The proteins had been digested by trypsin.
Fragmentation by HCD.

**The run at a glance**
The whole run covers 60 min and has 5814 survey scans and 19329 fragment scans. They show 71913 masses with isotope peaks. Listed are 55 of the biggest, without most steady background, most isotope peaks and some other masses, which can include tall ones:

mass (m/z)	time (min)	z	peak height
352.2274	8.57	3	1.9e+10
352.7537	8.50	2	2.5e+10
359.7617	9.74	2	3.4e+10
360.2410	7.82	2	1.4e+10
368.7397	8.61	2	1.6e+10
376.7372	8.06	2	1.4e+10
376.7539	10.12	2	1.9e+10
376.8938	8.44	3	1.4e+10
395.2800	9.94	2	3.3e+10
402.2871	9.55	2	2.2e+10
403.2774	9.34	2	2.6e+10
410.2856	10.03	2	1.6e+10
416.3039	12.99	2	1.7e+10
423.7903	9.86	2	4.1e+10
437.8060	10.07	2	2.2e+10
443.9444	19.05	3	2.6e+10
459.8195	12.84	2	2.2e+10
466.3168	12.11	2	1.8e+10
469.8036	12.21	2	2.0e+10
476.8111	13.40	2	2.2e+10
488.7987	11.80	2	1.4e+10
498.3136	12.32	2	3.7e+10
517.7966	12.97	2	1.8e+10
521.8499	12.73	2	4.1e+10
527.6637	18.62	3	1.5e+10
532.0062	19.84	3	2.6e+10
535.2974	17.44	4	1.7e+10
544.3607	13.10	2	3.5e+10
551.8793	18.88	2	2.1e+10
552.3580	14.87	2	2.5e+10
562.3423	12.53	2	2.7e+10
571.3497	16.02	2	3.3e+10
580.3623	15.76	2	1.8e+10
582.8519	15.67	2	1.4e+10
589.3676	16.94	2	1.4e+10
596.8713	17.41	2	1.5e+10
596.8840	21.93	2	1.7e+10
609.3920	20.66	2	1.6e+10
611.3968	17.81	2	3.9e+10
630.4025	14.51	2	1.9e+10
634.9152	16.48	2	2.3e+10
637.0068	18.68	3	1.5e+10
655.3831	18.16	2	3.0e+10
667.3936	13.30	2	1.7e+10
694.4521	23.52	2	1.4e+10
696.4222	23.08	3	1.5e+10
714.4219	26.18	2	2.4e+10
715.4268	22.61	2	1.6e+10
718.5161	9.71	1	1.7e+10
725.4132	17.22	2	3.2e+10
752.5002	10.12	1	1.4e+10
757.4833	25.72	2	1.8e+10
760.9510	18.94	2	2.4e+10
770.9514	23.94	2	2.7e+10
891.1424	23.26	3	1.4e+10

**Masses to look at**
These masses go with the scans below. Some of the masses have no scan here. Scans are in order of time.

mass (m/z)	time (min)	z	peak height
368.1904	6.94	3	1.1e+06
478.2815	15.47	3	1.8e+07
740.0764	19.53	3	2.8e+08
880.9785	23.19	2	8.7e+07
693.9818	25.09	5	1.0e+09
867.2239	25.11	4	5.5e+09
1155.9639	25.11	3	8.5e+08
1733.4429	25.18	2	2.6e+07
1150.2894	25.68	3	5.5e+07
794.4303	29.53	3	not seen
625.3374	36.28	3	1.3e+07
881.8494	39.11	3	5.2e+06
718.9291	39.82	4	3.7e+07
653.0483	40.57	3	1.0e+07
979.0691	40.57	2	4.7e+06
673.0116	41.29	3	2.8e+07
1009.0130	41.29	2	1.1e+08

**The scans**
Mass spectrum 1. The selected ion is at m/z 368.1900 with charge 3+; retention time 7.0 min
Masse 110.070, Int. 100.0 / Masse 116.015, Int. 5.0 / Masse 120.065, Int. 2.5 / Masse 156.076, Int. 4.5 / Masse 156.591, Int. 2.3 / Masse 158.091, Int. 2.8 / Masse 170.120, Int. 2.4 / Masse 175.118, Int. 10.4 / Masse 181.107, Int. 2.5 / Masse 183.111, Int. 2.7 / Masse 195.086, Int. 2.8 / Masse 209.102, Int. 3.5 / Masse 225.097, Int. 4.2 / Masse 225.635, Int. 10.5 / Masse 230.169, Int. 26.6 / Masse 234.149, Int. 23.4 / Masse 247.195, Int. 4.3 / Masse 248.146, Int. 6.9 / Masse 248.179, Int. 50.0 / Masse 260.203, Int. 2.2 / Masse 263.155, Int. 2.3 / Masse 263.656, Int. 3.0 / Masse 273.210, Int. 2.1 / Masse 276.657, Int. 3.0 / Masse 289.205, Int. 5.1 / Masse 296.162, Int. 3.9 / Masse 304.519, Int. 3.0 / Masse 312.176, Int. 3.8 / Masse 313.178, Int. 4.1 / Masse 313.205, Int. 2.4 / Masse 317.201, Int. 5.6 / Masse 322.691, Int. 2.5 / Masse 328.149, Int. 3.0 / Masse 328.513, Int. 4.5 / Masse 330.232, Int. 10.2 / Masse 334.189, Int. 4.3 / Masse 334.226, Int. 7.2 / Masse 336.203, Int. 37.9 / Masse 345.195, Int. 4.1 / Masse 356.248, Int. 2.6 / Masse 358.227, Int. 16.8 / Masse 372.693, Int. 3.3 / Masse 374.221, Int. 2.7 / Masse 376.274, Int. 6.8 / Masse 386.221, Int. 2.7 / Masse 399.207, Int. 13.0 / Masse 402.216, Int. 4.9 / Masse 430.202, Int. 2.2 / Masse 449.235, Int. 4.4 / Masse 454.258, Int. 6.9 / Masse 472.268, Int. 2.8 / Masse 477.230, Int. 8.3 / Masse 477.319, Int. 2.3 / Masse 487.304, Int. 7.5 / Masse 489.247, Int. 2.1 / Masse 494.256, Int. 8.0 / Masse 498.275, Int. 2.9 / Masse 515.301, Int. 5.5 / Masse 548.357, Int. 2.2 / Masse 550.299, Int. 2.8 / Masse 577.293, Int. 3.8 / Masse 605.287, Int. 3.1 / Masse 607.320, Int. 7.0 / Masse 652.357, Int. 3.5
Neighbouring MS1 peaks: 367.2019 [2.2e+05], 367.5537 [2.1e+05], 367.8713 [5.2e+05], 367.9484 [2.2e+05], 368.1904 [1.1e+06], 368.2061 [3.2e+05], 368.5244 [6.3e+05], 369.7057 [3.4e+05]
Matched peaks: 110.070 -> Imm-H; 156.591 -> y2 2+; 158.091 -> y1-NH3; 175.118 -> y1; 230.169 -> tag ion; 289.205 -> a1; 312.176 -> y2; 317.201 -> b1; 399.207 -> y3; 449.235 -> a2; 477.230 -> b2; 498.275 -> y4; 577.293 -> a3; 605.287 -> b3
Top candidate: [TMT6plex]-SC[Carbamidomethyl]QVSHR, probable

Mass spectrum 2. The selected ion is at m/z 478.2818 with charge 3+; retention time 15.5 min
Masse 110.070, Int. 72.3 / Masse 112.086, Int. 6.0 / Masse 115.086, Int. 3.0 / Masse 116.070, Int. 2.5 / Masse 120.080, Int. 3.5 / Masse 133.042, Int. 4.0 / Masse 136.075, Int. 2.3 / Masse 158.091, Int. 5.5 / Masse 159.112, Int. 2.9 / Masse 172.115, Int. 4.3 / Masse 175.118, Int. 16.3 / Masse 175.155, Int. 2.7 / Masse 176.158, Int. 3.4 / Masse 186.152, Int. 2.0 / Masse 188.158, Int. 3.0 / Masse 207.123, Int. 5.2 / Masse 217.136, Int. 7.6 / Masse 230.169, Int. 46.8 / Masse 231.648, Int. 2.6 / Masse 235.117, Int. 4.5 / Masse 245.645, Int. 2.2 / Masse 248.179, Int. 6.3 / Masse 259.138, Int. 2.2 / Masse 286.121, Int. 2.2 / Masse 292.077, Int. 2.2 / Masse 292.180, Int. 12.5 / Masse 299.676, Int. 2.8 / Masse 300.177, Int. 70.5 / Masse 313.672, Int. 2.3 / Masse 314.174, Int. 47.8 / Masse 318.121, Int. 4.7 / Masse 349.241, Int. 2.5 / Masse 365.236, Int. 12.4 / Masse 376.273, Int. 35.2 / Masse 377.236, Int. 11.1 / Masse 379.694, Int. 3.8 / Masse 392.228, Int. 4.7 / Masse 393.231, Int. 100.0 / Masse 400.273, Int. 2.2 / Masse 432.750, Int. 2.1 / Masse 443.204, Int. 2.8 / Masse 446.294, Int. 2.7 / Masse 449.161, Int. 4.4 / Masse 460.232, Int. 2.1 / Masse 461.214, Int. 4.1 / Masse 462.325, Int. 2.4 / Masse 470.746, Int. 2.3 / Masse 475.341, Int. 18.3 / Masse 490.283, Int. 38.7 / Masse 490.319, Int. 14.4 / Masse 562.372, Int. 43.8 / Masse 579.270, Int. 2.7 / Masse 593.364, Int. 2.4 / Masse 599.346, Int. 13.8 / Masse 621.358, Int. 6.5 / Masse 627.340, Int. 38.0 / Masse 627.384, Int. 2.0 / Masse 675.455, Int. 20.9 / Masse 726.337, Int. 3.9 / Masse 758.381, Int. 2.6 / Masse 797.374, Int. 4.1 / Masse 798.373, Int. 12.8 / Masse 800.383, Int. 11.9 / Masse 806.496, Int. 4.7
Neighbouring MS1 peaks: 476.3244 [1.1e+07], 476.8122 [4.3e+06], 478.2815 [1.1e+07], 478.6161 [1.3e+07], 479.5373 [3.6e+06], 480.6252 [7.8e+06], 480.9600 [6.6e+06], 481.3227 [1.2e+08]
Matched peaks: 110.070 -> Imm-H; 136.075 -> Imm-Y; 207.123 -> internal PH-CO; 230.169 -> tag ion; 235.117 -> internal PH; 314.174 -> b3 2+; 365.236 -> a1; 376.273 -> y1; 379.694 -> b4 2+; 393.231 -> b1; 470.746 -> b6-H2O 2+; 475.341 -> y2; 490.283 -> b2; 562.372 -> y3; 599.346 -> a3; 627.340 -> b3; 675.455 -> y4; 758.381 -> b4; 806.496 -> y5
Top candidate: [TMT6plex]-YPHMLSVK[TMT6plex], secure

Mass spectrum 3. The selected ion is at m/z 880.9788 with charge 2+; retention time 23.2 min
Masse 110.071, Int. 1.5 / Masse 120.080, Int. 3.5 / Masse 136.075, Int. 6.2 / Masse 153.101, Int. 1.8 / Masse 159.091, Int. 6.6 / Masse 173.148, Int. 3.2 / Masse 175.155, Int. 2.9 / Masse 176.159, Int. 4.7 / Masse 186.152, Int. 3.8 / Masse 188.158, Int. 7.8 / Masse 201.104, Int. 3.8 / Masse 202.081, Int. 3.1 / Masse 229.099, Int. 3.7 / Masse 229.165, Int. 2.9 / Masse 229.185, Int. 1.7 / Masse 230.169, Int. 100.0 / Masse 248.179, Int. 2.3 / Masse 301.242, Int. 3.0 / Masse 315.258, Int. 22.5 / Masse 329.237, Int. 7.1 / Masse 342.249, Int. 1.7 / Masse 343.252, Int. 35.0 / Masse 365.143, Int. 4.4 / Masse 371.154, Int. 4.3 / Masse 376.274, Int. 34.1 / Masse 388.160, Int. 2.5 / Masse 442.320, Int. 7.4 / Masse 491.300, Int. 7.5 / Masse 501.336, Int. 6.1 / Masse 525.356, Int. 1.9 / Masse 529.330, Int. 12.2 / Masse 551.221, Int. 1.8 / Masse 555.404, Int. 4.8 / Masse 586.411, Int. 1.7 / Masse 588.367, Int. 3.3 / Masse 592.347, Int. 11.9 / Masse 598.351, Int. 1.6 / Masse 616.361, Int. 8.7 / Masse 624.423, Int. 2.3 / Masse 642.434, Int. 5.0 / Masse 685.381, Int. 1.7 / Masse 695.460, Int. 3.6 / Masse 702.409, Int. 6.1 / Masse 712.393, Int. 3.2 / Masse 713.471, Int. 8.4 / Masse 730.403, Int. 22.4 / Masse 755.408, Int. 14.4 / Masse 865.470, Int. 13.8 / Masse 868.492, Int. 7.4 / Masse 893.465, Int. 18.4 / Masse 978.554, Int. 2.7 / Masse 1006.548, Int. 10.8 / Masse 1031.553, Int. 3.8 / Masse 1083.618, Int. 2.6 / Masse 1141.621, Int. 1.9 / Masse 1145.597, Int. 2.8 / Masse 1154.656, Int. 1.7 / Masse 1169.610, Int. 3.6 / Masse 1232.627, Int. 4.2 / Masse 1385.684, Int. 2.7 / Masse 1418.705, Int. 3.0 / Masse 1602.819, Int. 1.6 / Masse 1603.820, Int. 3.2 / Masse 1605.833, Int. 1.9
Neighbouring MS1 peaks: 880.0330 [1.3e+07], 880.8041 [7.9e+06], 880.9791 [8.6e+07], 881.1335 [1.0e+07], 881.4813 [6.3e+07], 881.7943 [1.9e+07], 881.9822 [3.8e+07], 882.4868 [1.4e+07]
Matched peaks: 136.075 -> Imm-Y; 159.091 -> Imm-W; 202.081 -> internal SN; 230.169 -> tag ion; 315.258 -> a1; 343.252 -> b1; 365.143 -> internal SNY; 376.274 -> y1; 388.160 -> internal WSN; 491.300 -> y2; 501.336 -> a2; 529.330 -> b2; 551.221 -> internal WSNY; 588.367 -> a3; 592.347 -> y3; 598.351 -> b3-H2O; 616.361 -> b3; 702.409 -> a4; 712.393 -> b4-H2O; 730.403 -> b4; 755.408 -> y4; 865.470 -> a5; 868.492 -> y5; 893.465 -> b5; 978.554 -> a6; 1006.548 -> b6; 1031.553 -> y6; 1141.621 -> a7; 1145.597 -> y7; 1169.610 -> b7; 1232.627 -> y8; 1385.684 -> b9; 1418.705 -> y9
Top candidate: [TMT6plex]-LWSNYLYTDK[TMT6plex], secure

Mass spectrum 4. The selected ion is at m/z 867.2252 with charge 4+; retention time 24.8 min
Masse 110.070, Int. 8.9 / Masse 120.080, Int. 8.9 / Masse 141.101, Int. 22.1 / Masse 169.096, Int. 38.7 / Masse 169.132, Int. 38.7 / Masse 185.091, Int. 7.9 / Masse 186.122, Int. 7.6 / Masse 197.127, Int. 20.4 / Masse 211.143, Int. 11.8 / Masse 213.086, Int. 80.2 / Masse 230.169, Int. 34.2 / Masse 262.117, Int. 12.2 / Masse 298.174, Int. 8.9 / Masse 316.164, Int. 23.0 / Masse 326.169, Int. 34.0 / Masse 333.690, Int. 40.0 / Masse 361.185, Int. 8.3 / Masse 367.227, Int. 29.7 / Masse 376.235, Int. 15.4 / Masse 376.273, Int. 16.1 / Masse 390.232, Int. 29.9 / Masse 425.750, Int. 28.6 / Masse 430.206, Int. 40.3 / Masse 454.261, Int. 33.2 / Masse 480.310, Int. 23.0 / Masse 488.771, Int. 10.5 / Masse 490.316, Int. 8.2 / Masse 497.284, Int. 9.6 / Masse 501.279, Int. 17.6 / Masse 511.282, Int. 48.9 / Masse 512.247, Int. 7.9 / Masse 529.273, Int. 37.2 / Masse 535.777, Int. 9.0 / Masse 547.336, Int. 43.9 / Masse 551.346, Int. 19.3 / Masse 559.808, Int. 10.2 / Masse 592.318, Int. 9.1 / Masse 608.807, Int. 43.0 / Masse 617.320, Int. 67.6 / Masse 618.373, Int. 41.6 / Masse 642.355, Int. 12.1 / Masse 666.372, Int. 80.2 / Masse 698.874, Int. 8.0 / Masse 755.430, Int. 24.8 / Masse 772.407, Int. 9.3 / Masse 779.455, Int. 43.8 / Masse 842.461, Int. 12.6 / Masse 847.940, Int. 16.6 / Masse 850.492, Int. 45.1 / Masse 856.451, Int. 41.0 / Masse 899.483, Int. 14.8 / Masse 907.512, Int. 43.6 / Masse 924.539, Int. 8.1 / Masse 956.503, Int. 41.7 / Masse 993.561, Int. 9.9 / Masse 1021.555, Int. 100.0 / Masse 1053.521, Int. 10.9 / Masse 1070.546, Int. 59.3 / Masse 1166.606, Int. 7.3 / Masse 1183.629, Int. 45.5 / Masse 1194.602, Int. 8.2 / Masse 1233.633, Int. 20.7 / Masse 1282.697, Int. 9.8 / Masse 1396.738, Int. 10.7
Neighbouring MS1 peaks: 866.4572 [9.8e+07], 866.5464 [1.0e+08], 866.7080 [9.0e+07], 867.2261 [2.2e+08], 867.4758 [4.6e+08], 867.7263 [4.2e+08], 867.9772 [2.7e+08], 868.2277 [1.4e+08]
Matched peaks: 110.070 -> Imm-H; 120.080 -> Imm-F; 141.101 -> internal PA-CO; 169.096 -> internal PA; 169.132 -> internal PV-CO; 185.091 -> internal PD-CO; 197.127 -> internal PV; 211.143 -> internal LP; 213.086 -> internal PD; 230.169 -> tag ion; 262.117 -> internal FN; 316.164 -> internal PAF; 326.169 -> internal PDL; 333.690 -> b4 2+; 361.185 -> internal FNV; 367.227 -> b1; 376.273 -> y1; 390.232 -> b5 2+; 425.750 -> b6 2+; 430.206 -> internal PAFN; 454.261 -> b7 2+; 480.310 -> b2; 490.316 -> y2; 511.282 -> b8 2+; 529.273 -> internal PAFNV; 535.777 -> y9 2+; 547.336 -> y3; 551.346 -> b3; 559.808 -> b9 2+; 592.318 -> y10 2+; 608.807 -> b10-NH3 2+; 617.320 -> b10 2+; 618.373 -> y4; 642.355 -> internal PAFNVI; 666.372 -> b4; 698.874 -> y12 2+; 755.430 -> y5; 772.407 -> y13 2+; 779.455 -> b5; 842.461 -> y6; 847.940 -> y15-NH3 2+; 850.492 -> b6; 856.451 -> y15 2+; 899.483 -> y7; 907.512 -> b7; 956.503 -> y8; 993.561 -> a8; 1021.555 -> b8; 1053.521 -> y9-NH3; 1070.546 -> y9; 1166.606 -> y10-NH3; 1183.629 -> y10; 1233.633 -> b10; 1282.697 -> y11; 1396.738 -> y12
Top candidate: [TMT6plex]-HIADLAGNPDLVLPVPAFNVINGGSHAGNK[TMT6plex], secure

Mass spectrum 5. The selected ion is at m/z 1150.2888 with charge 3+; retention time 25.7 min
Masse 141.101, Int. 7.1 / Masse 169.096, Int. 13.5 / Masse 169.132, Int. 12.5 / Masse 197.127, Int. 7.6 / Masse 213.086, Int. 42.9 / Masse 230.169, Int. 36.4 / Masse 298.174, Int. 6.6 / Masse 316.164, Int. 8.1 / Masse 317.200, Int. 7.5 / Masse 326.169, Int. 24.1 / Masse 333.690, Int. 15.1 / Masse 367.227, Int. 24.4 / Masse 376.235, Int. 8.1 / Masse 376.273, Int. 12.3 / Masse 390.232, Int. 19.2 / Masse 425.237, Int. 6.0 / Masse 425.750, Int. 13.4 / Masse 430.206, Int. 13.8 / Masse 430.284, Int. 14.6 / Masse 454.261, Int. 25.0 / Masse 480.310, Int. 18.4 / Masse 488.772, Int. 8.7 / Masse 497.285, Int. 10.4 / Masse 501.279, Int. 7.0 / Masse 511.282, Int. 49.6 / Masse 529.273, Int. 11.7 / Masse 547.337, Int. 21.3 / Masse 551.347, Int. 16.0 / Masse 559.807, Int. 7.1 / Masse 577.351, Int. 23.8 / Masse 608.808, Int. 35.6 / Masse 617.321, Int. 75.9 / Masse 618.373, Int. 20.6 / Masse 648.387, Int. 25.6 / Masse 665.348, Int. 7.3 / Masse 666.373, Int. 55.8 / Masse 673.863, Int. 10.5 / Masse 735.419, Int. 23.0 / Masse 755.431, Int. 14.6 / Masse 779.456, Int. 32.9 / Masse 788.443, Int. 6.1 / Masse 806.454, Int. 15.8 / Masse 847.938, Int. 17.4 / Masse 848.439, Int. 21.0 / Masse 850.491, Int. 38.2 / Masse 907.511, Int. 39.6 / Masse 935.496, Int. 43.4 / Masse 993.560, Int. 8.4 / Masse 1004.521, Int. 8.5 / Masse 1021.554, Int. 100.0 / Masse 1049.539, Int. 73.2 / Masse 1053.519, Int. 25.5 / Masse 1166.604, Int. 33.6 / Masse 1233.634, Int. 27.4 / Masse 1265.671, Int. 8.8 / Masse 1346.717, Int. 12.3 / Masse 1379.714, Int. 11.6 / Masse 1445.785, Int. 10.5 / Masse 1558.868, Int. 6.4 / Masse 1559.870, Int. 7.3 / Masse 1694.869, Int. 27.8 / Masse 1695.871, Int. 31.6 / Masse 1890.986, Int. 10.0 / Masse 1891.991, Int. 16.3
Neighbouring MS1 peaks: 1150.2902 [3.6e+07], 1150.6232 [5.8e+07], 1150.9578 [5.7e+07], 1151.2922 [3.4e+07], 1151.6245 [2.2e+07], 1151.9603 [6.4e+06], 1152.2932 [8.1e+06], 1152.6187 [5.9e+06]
Relative to scan 4, the neutral mass is about 17.03 Da lighter. Recurring here: that scan's b8 2+, b9 2+, b10, b10 2+, y1, y3, y4 and y5. Moved by the same mass, divided by the ion's charge: scan 4's y9 to 1053.519, y10 to 1166.604, y11 to 1265.671, y12 to 1379.714, y15 2+ to 847.938.
Matched peaks: 141.101 -> internal PA-CO; 169.096 -> internal PA; 169.132 -> internal PV-CO; 197.127 -> internal PV; 213.086 -> internal PD; 230.169 -> tag ion; 316.164 -> internal PAF; 326.169 -> internal PDL; 333.690 -> b4 2+; 367.227 -> b1; 376.273 -> y1; 390.232 -> b5 2+; 425.237 -> internal PDLV; 425.750 -> b6 2+; 430.206 -> internal PAFN; 454.261 -> b7 2+; 480.310 -> b2; 511.282 -> b8 2+; 529.273 -> internal PAFNV; 547.337 -> y3; 551.347 -> b3; 559.807 -> b9 2+; 608.808 -> b10-NH3 2+; 617.321 -> b10 2+; 618.373 -> y4; 665.348 -> b11-NH3 2+; 666.373 -> b4; 673.863 -> b11 2+; 755.431 -> y5; 779.456 -> b5; 847.938 -> y15 2+; 848.439 -> y15 2+ 13C; 850.491 -> b6; 907.511 -> b7; 993.560 -> a8; 1004.521 -> b8-NH3; 1021.554 -> b8; 1053.519 -> y9; 1166.604 -> y10; 1233.634 -> b10; 1265.671 -> y11; 1346.717 -> b11; 1379.714 -> y12; 1445.785 -> b12; 1558.868 -> b13; 1559.870 -> b13 13C; 1694.869 -> y15; 1695.871 -> y15 13C; 1890.986 -> y17; 1891.991 -> y17 13C
Top candidate: [TMT6plex]-HIADLAGNPDLVLPVPAFNVIN[Ammonia-loss]GGSHAGNK[TMT6plex], favoured

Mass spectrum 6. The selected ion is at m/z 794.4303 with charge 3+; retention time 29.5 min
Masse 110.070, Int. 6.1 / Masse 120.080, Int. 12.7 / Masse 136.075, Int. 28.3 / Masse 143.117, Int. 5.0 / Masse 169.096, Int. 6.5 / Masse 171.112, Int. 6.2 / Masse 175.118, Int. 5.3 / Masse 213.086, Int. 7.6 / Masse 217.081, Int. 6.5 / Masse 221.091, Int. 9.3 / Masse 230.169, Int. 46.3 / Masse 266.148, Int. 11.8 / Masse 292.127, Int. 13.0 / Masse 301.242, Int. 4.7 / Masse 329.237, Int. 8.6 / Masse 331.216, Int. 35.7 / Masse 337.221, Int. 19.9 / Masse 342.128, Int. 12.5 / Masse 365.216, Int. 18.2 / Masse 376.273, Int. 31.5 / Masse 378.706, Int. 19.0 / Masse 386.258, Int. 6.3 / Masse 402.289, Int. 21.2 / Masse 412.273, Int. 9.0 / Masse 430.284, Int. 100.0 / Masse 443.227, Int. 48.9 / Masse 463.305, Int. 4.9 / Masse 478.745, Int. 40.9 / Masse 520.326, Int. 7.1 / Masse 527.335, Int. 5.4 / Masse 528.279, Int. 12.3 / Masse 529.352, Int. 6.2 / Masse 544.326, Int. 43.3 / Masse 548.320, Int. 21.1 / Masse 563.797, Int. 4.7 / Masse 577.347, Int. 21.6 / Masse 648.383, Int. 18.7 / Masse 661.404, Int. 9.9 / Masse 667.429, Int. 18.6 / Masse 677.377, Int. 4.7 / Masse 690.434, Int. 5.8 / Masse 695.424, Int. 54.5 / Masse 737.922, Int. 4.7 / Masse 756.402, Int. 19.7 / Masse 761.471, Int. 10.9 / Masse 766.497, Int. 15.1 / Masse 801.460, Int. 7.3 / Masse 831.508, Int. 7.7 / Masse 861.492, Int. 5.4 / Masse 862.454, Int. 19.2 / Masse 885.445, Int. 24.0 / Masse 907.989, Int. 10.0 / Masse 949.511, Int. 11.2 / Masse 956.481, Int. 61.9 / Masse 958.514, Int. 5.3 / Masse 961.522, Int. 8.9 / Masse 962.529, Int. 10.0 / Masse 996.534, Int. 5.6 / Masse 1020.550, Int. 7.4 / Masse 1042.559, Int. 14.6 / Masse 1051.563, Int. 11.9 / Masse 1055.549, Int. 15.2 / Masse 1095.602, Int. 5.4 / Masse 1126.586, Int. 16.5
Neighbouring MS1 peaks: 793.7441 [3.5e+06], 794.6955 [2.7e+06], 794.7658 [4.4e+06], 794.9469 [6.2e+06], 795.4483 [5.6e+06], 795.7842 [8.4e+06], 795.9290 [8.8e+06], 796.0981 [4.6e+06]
Matched peaks: 120.080 -> Imm-F; 230.169 -> tag ion; 266.148 -> y3-NH3 2+; 376.273 -> y1; 548.320 -> y3; 661.404 -> y4; 677.377 -> b5; 831.508 -> y6; 862.454 -> b7; 961.522 -> b8; 962.529 -> b8 13C
Top candidate: [TMT6plex]-FVGGSGQVSEQIMGLLGDK[TMT6plex] at M+1, favoured

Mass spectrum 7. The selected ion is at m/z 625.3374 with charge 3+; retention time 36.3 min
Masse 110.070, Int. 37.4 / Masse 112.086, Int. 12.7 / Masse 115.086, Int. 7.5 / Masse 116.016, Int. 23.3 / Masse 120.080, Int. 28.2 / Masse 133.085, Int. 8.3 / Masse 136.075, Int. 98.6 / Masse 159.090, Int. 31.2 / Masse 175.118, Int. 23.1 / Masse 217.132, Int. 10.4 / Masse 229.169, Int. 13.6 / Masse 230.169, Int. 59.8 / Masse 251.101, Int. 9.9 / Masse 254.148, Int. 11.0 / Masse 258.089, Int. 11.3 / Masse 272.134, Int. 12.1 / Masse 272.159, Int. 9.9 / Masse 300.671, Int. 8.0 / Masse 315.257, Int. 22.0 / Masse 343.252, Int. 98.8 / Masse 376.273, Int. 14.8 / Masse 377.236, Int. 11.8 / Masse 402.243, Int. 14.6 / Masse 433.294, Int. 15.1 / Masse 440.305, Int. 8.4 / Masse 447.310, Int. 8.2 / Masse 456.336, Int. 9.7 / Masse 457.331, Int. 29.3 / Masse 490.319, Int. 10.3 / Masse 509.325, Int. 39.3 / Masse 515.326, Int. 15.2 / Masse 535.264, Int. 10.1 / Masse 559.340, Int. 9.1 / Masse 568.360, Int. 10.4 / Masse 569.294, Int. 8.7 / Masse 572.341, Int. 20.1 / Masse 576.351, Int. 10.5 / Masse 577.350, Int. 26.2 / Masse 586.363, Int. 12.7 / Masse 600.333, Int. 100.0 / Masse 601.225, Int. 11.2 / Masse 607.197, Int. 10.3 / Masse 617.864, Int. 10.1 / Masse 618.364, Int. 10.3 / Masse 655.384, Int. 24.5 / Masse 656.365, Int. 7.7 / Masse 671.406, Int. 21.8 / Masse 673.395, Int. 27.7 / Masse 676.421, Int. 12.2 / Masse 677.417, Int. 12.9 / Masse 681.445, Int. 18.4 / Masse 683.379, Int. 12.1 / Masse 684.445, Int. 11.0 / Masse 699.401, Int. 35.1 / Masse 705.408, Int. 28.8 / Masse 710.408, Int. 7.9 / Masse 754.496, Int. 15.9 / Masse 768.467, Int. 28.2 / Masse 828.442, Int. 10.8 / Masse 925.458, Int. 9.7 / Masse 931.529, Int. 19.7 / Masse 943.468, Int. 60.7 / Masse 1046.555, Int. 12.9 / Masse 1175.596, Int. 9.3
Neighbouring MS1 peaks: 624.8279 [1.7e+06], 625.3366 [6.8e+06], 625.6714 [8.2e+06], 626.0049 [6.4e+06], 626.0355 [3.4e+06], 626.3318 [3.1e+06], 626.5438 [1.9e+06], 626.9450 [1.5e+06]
Matched peaks: 112.086 -> Imm-R-NH3; 136.075 -> Imm-Y; 175.118 -> y1; 230.169 -> tag ion; 254.148 -> internal LS[Dehydrated]A; 258.089 -> internal PC[Carbamidomethyl]; 272.134 -> y2-NH3; 315.257 -> a1; 343.252 -> b1; 402.243 -> y3; 440.305 -> b2; 515.326 -> y4; 572.341 -> a3; 586.363 -> y5; 600.333 -> b3; 601.225 -> internal PC[Carbamidomethyl]VED; 655.384 -> y6; 671.406 -> a4; 699.401 -> b4; 768.467 -> y7; 828.442 -> b5; 925.458 -> b6-H2O; 931.529 -> y8; 943.468 -> b6; 1046.555 -> y9; 1175.596 -> y10
Top candidate: [TMT6plex]-LPC[Carbamidomethyl]VEDYLS[Dehydrated]AILNR, favoured

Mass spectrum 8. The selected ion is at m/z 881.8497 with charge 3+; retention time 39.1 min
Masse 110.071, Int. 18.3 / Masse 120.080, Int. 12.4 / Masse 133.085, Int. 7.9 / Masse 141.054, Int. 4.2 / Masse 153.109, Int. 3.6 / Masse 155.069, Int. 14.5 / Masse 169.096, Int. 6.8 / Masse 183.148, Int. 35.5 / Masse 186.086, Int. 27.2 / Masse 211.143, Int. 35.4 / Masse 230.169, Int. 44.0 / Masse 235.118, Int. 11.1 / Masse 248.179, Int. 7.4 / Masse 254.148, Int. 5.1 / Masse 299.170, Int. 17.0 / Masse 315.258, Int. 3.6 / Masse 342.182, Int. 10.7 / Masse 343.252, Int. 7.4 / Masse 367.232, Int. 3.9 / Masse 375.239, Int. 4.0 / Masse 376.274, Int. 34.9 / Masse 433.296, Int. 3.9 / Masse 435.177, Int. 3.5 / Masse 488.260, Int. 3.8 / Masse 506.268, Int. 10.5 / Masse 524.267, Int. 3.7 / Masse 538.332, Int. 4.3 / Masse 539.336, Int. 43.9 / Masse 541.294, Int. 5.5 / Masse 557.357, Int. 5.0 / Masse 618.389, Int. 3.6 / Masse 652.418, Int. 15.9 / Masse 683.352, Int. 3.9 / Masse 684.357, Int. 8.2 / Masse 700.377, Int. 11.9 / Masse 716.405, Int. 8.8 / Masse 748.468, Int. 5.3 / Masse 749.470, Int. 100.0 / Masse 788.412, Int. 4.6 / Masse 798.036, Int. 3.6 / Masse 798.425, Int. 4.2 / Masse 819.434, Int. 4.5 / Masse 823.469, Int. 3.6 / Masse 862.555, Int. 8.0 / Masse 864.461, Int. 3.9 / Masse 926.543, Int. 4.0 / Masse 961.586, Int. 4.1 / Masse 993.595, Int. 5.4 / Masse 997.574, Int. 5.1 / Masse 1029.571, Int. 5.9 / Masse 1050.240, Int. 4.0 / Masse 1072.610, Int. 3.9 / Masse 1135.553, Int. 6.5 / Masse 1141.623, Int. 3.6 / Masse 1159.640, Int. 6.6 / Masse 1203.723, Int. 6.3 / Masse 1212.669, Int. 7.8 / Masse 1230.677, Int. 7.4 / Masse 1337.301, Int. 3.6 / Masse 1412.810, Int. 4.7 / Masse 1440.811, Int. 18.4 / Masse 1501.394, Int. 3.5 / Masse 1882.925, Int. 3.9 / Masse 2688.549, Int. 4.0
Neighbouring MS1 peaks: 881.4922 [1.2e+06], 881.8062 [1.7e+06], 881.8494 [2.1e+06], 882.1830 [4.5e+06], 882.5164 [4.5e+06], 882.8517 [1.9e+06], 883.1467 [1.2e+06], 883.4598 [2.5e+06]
Matched peaks: 110.071 -> Imm-H; 169.096 -> internal AP; 183.148 -> internal PL-CO; 186.086 -> b2; 211.143 -> internal PL; 230.169 -> tag ion; 235.118 -> internal PH; 299.170 -> b3; 342.182 -> internal PIM; 375.239 -> y4 2+; 376.274 -> y1; 506.268 -> internal PHLSA; 524.267 -> b5-NH3; 539.336 -> y2; 541.294 -> b5; 652.418 -> y3; 749.470 -> y4; 862.555 -> y5; 993.595 -> y6; 1072.610 -> b10; 1141.623 -> b11-H2O; 1159.640 -> b11; 1203.723 -> y8; 1212.669 -> b12-H2O; 1230.677 -> b12; 1412.810 -> a14; 1440.811 -> b14
Top candidate: ANLLEIAPHLSAPLPIMLPLYK[TMT6plex], secure

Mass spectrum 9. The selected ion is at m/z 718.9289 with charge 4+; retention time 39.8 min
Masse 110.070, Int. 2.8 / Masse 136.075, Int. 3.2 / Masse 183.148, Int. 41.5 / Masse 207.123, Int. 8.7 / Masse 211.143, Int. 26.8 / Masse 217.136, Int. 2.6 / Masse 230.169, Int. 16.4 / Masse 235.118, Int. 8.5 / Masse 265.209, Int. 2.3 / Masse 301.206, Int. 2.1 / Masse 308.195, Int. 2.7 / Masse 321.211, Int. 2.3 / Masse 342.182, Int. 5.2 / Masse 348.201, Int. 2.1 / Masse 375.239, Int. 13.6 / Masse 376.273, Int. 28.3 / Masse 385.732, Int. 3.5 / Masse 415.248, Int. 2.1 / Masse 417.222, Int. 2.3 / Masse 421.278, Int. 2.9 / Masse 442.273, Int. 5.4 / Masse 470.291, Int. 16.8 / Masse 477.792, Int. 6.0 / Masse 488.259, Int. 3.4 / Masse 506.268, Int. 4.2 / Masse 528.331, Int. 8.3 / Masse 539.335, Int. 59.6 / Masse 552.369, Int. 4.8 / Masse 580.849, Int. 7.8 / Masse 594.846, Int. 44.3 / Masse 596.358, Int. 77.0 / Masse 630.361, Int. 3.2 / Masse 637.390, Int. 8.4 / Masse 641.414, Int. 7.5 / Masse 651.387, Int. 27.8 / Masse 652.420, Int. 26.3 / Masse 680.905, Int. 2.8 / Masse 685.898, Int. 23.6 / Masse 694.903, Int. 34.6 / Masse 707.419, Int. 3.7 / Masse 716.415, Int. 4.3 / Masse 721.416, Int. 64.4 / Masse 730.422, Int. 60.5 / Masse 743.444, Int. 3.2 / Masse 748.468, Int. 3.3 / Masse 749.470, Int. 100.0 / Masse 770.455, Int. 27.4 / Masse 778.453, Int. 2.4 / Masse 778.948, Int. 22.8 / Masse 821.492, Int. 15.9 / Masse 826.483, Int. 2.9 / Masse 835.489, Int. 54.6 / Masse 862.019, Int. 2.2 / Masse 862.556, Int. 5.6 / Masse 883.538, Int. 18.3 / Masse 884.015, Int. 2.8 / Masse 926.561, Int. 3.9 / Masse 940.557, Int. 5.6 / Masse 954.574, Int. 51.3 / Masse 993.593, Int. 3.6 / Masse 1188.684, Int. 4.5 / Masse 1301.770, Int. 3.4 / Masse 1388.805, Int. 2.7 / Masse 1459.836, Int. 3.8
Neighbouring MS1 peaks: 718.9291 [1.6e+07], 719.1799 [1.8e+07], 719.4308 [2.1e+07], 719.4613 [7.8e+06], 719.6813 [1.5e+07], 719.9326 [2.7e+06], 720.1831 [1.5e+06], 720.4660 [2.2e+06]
Against scan 8, the neutral mass is about 229.16 Da heavier. Shared peaks include scan 8's y1, y2, y3, y4, y4 2+, y5 and y6. Moved by the same mass: that scan's b2 to 415.248, b3 to 528.331, b5 to 770.455, b10 to 1301.770, b11 to 1388.805.
Matched peaks: 110.070 -> Imm-H; 136.075 -> Imm-Y; 183.148 -> internal PL-CO; 207.123 -> internal PH-CO; 211.143 -> internal PL; 230.169 -> tag ion; 235.118 -> internal PH; 301.206 -> b1; 308.195 -> internal PLP; 342.182 -> internal PIM; 348.201 -> internal PHL; 375.239 -> y4 2+; 376.273 -> y1; 415.248 -> b2; 421.278 -> internal PLPI; 506.268 -> internal PHLSA; 528.331 -> b3; 539.335 -> y2; 594.846 -> b9 2+; 641.414 -> b4; 651.387 -> b10 2+; 652.420 -> y3; 685.898 -> b11-H2O 2+; 694.903 -> b11 2+; 721.416 -> b12-H2O 2+; 730.422 -> b12 2+; 749.470 -> y4; 770.455 -> b5; 778.948 -> b13 2+; 826.483 -> b14-H2O 2+; 835.489 -> b14 2+; 862.556 -> y5; 883.538 -> b6; 884.015 -> b15 2+; 940.557 -> b16 2+; 954.574 -> b7; 993.593 -> y6; 1188.684 -> b9; 1301.770 -> b10; 1388.805 -> b11; 1459.836 -> b12
Top candidate: [TMT6plex]-ANLLEIAPHLSAPLPIMLPLYK[TMT6plex], secure

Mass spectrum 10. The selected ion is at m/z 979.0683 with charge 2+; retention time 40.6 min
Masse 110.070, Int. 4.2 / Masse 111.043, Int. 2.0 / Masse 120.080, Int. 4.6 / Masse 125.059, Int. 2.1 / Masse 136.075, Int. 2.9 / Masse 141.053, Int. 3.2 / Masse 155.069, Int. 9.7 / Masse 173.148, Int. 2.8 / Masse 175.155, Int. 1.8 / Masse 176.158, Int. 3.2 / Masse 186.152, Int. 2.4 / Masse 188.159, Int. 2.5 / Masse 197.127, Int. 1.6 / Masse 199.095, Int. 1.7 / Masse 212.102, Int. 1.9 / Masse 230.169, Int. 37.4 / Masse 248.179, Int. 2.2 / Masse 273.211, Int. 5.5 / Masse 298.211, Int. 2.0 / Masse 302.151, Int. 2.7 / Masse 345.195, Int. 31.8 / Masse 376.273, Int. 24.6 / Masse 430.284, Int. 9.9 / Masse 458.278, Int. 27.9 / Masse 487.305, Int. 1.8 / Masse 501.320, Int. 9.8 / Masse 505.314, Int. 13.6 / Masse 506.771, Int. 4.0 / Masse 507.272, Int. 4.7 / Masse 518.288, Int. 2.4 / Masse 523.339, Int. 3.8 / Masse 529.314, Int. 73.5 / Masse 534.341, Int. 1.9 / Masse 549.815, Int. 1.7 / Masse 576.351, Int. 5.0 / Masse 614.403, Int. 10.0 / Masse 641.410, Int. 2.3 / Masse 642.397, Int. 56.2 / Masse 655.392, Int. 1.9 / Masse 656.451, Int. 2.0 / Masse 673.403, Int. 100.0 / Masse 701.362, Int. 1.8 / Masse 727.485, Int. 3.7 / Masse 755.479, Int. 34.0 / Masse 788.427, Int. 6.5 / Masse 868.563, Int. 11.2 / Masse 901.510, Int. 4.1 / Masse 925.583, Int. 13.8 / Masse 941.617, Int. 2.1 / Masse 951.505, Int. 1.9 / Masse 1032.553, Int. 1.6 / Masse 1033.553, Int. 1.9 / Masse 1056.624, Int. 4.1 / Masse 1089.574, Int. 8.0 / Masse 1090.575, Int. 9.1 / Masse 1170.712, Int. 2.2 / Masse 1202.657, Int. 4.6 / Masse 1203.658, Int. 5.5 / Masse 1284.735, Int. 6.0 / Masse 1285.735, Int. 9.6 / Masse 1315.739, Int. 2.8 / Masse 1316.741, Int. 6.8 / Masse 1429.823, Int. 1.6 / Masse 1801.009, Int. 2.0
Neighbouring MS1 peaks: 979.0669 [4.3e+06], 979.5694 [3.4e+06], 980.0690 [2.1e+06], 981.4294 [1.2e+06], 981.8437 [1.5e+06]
Matched peaks: 230.169 -> tag ion; 298.211 -> internal LAI; 302.151 -> internal LGM; 345.195 -> b1; 376.273 -> y1; 430.284 -> a2; 458.278 -> b2; 487.305 -> y2-H2O; 501.320 -> a3; 505.314 -> y2; 529.314 -> b3; 576.351 -> y3; 614.403 -> a4; 642.397 -> b4; 655.392 -> y4-H2O; 673.403 -> y4; 727.485 -> a5; 755.479 -> b5; 788.427 -> y5; 868.563 -> b6; 901.510 -> y6; 925.583 -> b7; 1032.553 -> y7; 1033.553 -> y7 13C; 1056.624 -> b8; 1089.574 -> y8; 1090.575 -> y8 13C; 1202.657 -> y9; 1203.658 -> y9 13C; 1284.735 -> b10; 1315.739 -> y10
Top candidate: [TMT6plex]-DLAILLGMLDPAEK[TMT6plex], secure

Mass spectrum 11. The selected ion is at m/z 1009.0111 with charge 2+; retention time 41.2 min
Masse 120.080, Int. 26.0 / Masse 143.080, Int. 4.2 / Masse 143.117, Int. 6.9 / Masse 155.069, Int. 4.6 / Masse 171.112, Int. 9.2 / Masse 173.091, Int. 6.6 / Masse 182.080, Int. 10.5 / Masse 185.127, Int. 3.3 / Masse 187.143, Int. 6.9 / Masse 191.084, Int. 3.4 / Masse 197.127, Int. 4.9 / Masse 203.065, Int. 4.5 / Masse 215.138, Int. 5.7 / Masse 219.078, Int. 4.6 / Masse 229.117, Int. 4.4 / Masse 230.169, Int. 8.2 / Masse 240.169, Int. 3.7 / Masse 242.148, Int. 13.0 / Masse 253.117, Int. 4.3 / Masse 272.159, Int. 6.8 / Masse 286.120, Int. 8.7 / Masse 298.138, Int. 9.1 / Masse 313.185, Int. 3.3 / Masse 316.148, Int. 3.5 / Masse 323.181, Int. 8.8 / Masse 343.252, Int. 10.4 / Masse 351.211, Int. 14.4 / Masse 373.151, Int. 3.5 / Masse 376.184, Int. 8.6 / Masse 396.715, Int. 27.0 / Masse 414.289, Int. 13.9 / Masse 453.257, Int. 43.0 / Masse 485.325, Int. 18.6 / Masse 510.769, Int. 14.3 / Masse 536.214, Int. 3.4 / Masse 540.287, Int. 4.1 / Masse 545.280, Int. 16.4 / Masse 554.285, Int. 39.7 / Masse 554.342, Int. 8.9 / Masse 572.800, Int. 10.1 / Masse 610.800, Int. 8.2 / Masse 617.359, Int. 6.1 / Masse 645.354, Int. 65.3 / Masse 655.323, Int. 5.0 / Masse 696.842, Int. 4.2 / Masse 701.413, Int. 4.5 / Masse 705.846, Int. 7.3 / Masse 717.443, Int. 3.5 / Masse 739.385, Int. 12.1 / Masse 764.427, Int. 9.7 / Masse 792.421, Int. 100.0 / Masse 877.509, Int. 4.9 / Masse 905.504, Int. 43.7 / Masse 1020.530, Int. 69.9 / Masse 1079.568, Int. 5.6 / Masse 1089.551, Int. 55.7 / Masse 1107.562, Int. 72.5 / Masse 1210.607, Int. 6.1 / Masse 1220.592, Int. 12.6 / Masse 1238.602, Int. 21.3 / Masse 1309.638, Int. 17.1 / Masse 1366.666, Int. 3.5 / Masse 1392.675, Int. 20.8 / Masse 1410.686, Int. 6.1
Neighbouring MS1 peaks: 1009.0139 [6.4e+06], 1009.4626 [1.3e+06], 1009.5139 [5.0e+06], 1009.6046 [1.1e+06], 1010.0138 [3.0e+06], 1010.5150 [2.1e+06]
Matched peaks: 120.080 -> Imm-F; 143.080 -> internal AA; 143.117 -> internal LG-CO; 171.112 -> internal LG; 173.091 -> internal AT; 182.080 -> y1; 185.127 -> internal LA; 187.143 -> internal TL-CO; 191.084 -> internal SM-CO; 197.127 -> internal TL-H2O; 203.065 -> internal DS; 215.138 -> internal TL; 219.078 -> internal SM; 229.117 -> internal LD; 230.169 -> tag ion; 242.148 -> internal GLA; 253.117 -> y2; 272.159 -> internal TLG; 298.138 -> internal LDS-H2O; 313.185 -> internal GLAA; 316.148 -> internal LDS; 343.252 -> b1; 376.184 -> internal FLD; 414.289 -> b2; 485.325 -> b3; 536.214 -> internal C[Carbamidomethyl]FLD; 617.359 -> a4; 645.354 -> b4; 764.427 -> a5; 792.421 -> b5; 877.509 -> a6; 905.504 -> b6; 1020.530 -> b7; 1079.568 -> a8; 1089.551 -> b8-H2O; 1107.562 -> b8; 1210.607 -> a9; 1220.592 -> b9-H2O; 1238.602 -> b9; 1309.638 -> b10; 1392.675 -> b11-H2O; 1410.686 -> b11
Top candidate: [TMT6plex]-LAAC[Carbamidomethyl]FLDSMATLGLAAY, secure

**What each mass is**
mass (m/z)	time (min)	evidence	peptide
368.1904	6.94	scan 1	[TMT6plex]-SC[Carbamidomethyl]QVSHR
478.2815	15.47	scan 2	[TMT6plex]-YPHMLSVK[TMT6plex]
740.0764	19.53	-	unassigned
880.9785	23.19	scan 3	[TMT6plex]-LWSNYLYTDK[TMT6plex]
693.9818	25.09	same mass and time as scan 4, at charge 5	[TMT6plex]-HIADLAGNPDLVLPVPAFNVINGGSHAGNK[TMT6plex]
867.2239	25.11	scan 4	[TMT6plex]-HIADLAGNPDLVLPVPAFNVINGGSHAGNK[TMT6plex]
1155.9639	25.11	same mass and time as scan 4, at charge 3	[TMT6plex]-HIADLAGNPDLVLPVPAFNVINGGSHAGNK[TMT6plex]
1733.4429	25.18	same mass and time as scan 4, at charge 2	[TMT6plex]-HIADLAGNPDLVLPVPAFNVINGGSHAGNK[TMT6plex]
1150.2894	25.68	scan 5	[TMT6plex]-HIADLAGNPDLVLPVPAFNVIN[Ammonia-loss]GGSHAGNK[TMT6plex] (uncertain)
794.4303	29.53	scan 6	[TMT6plex]-FVGGSGQVSEQIMGLLGDK[TMT6plex] at M+1 (uncertain)
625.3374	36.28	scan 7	[TMT6plex]-LPC[Carbamidomethyl]VEDYLS[Dehydrated]AILNR (uncertain)
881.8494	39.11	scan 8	ANLLEIAPHLSAPLPIMLPLYK[TMT6plex]
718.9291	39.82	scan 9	[TMT6plex]-ANLLEIAPHLSAPLPIMLPLYK[TMT6plex]
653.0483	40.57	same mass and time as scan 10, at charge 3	[TMT6plex]-DLAILLGMLDPAEK[TMT6plex]
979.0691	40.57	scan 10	[TMT6plex]-DLAILLGMLDPAEK[TMT6plex]
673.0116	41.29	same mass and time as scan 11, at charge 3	[TMT6plex]-LAAC[Carbamidomethyl]FLDSMATLGLAAY
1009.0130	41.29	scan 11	[TMT6plex]-LAAC[Carbamidomethyl]FLDSMATLGLAAY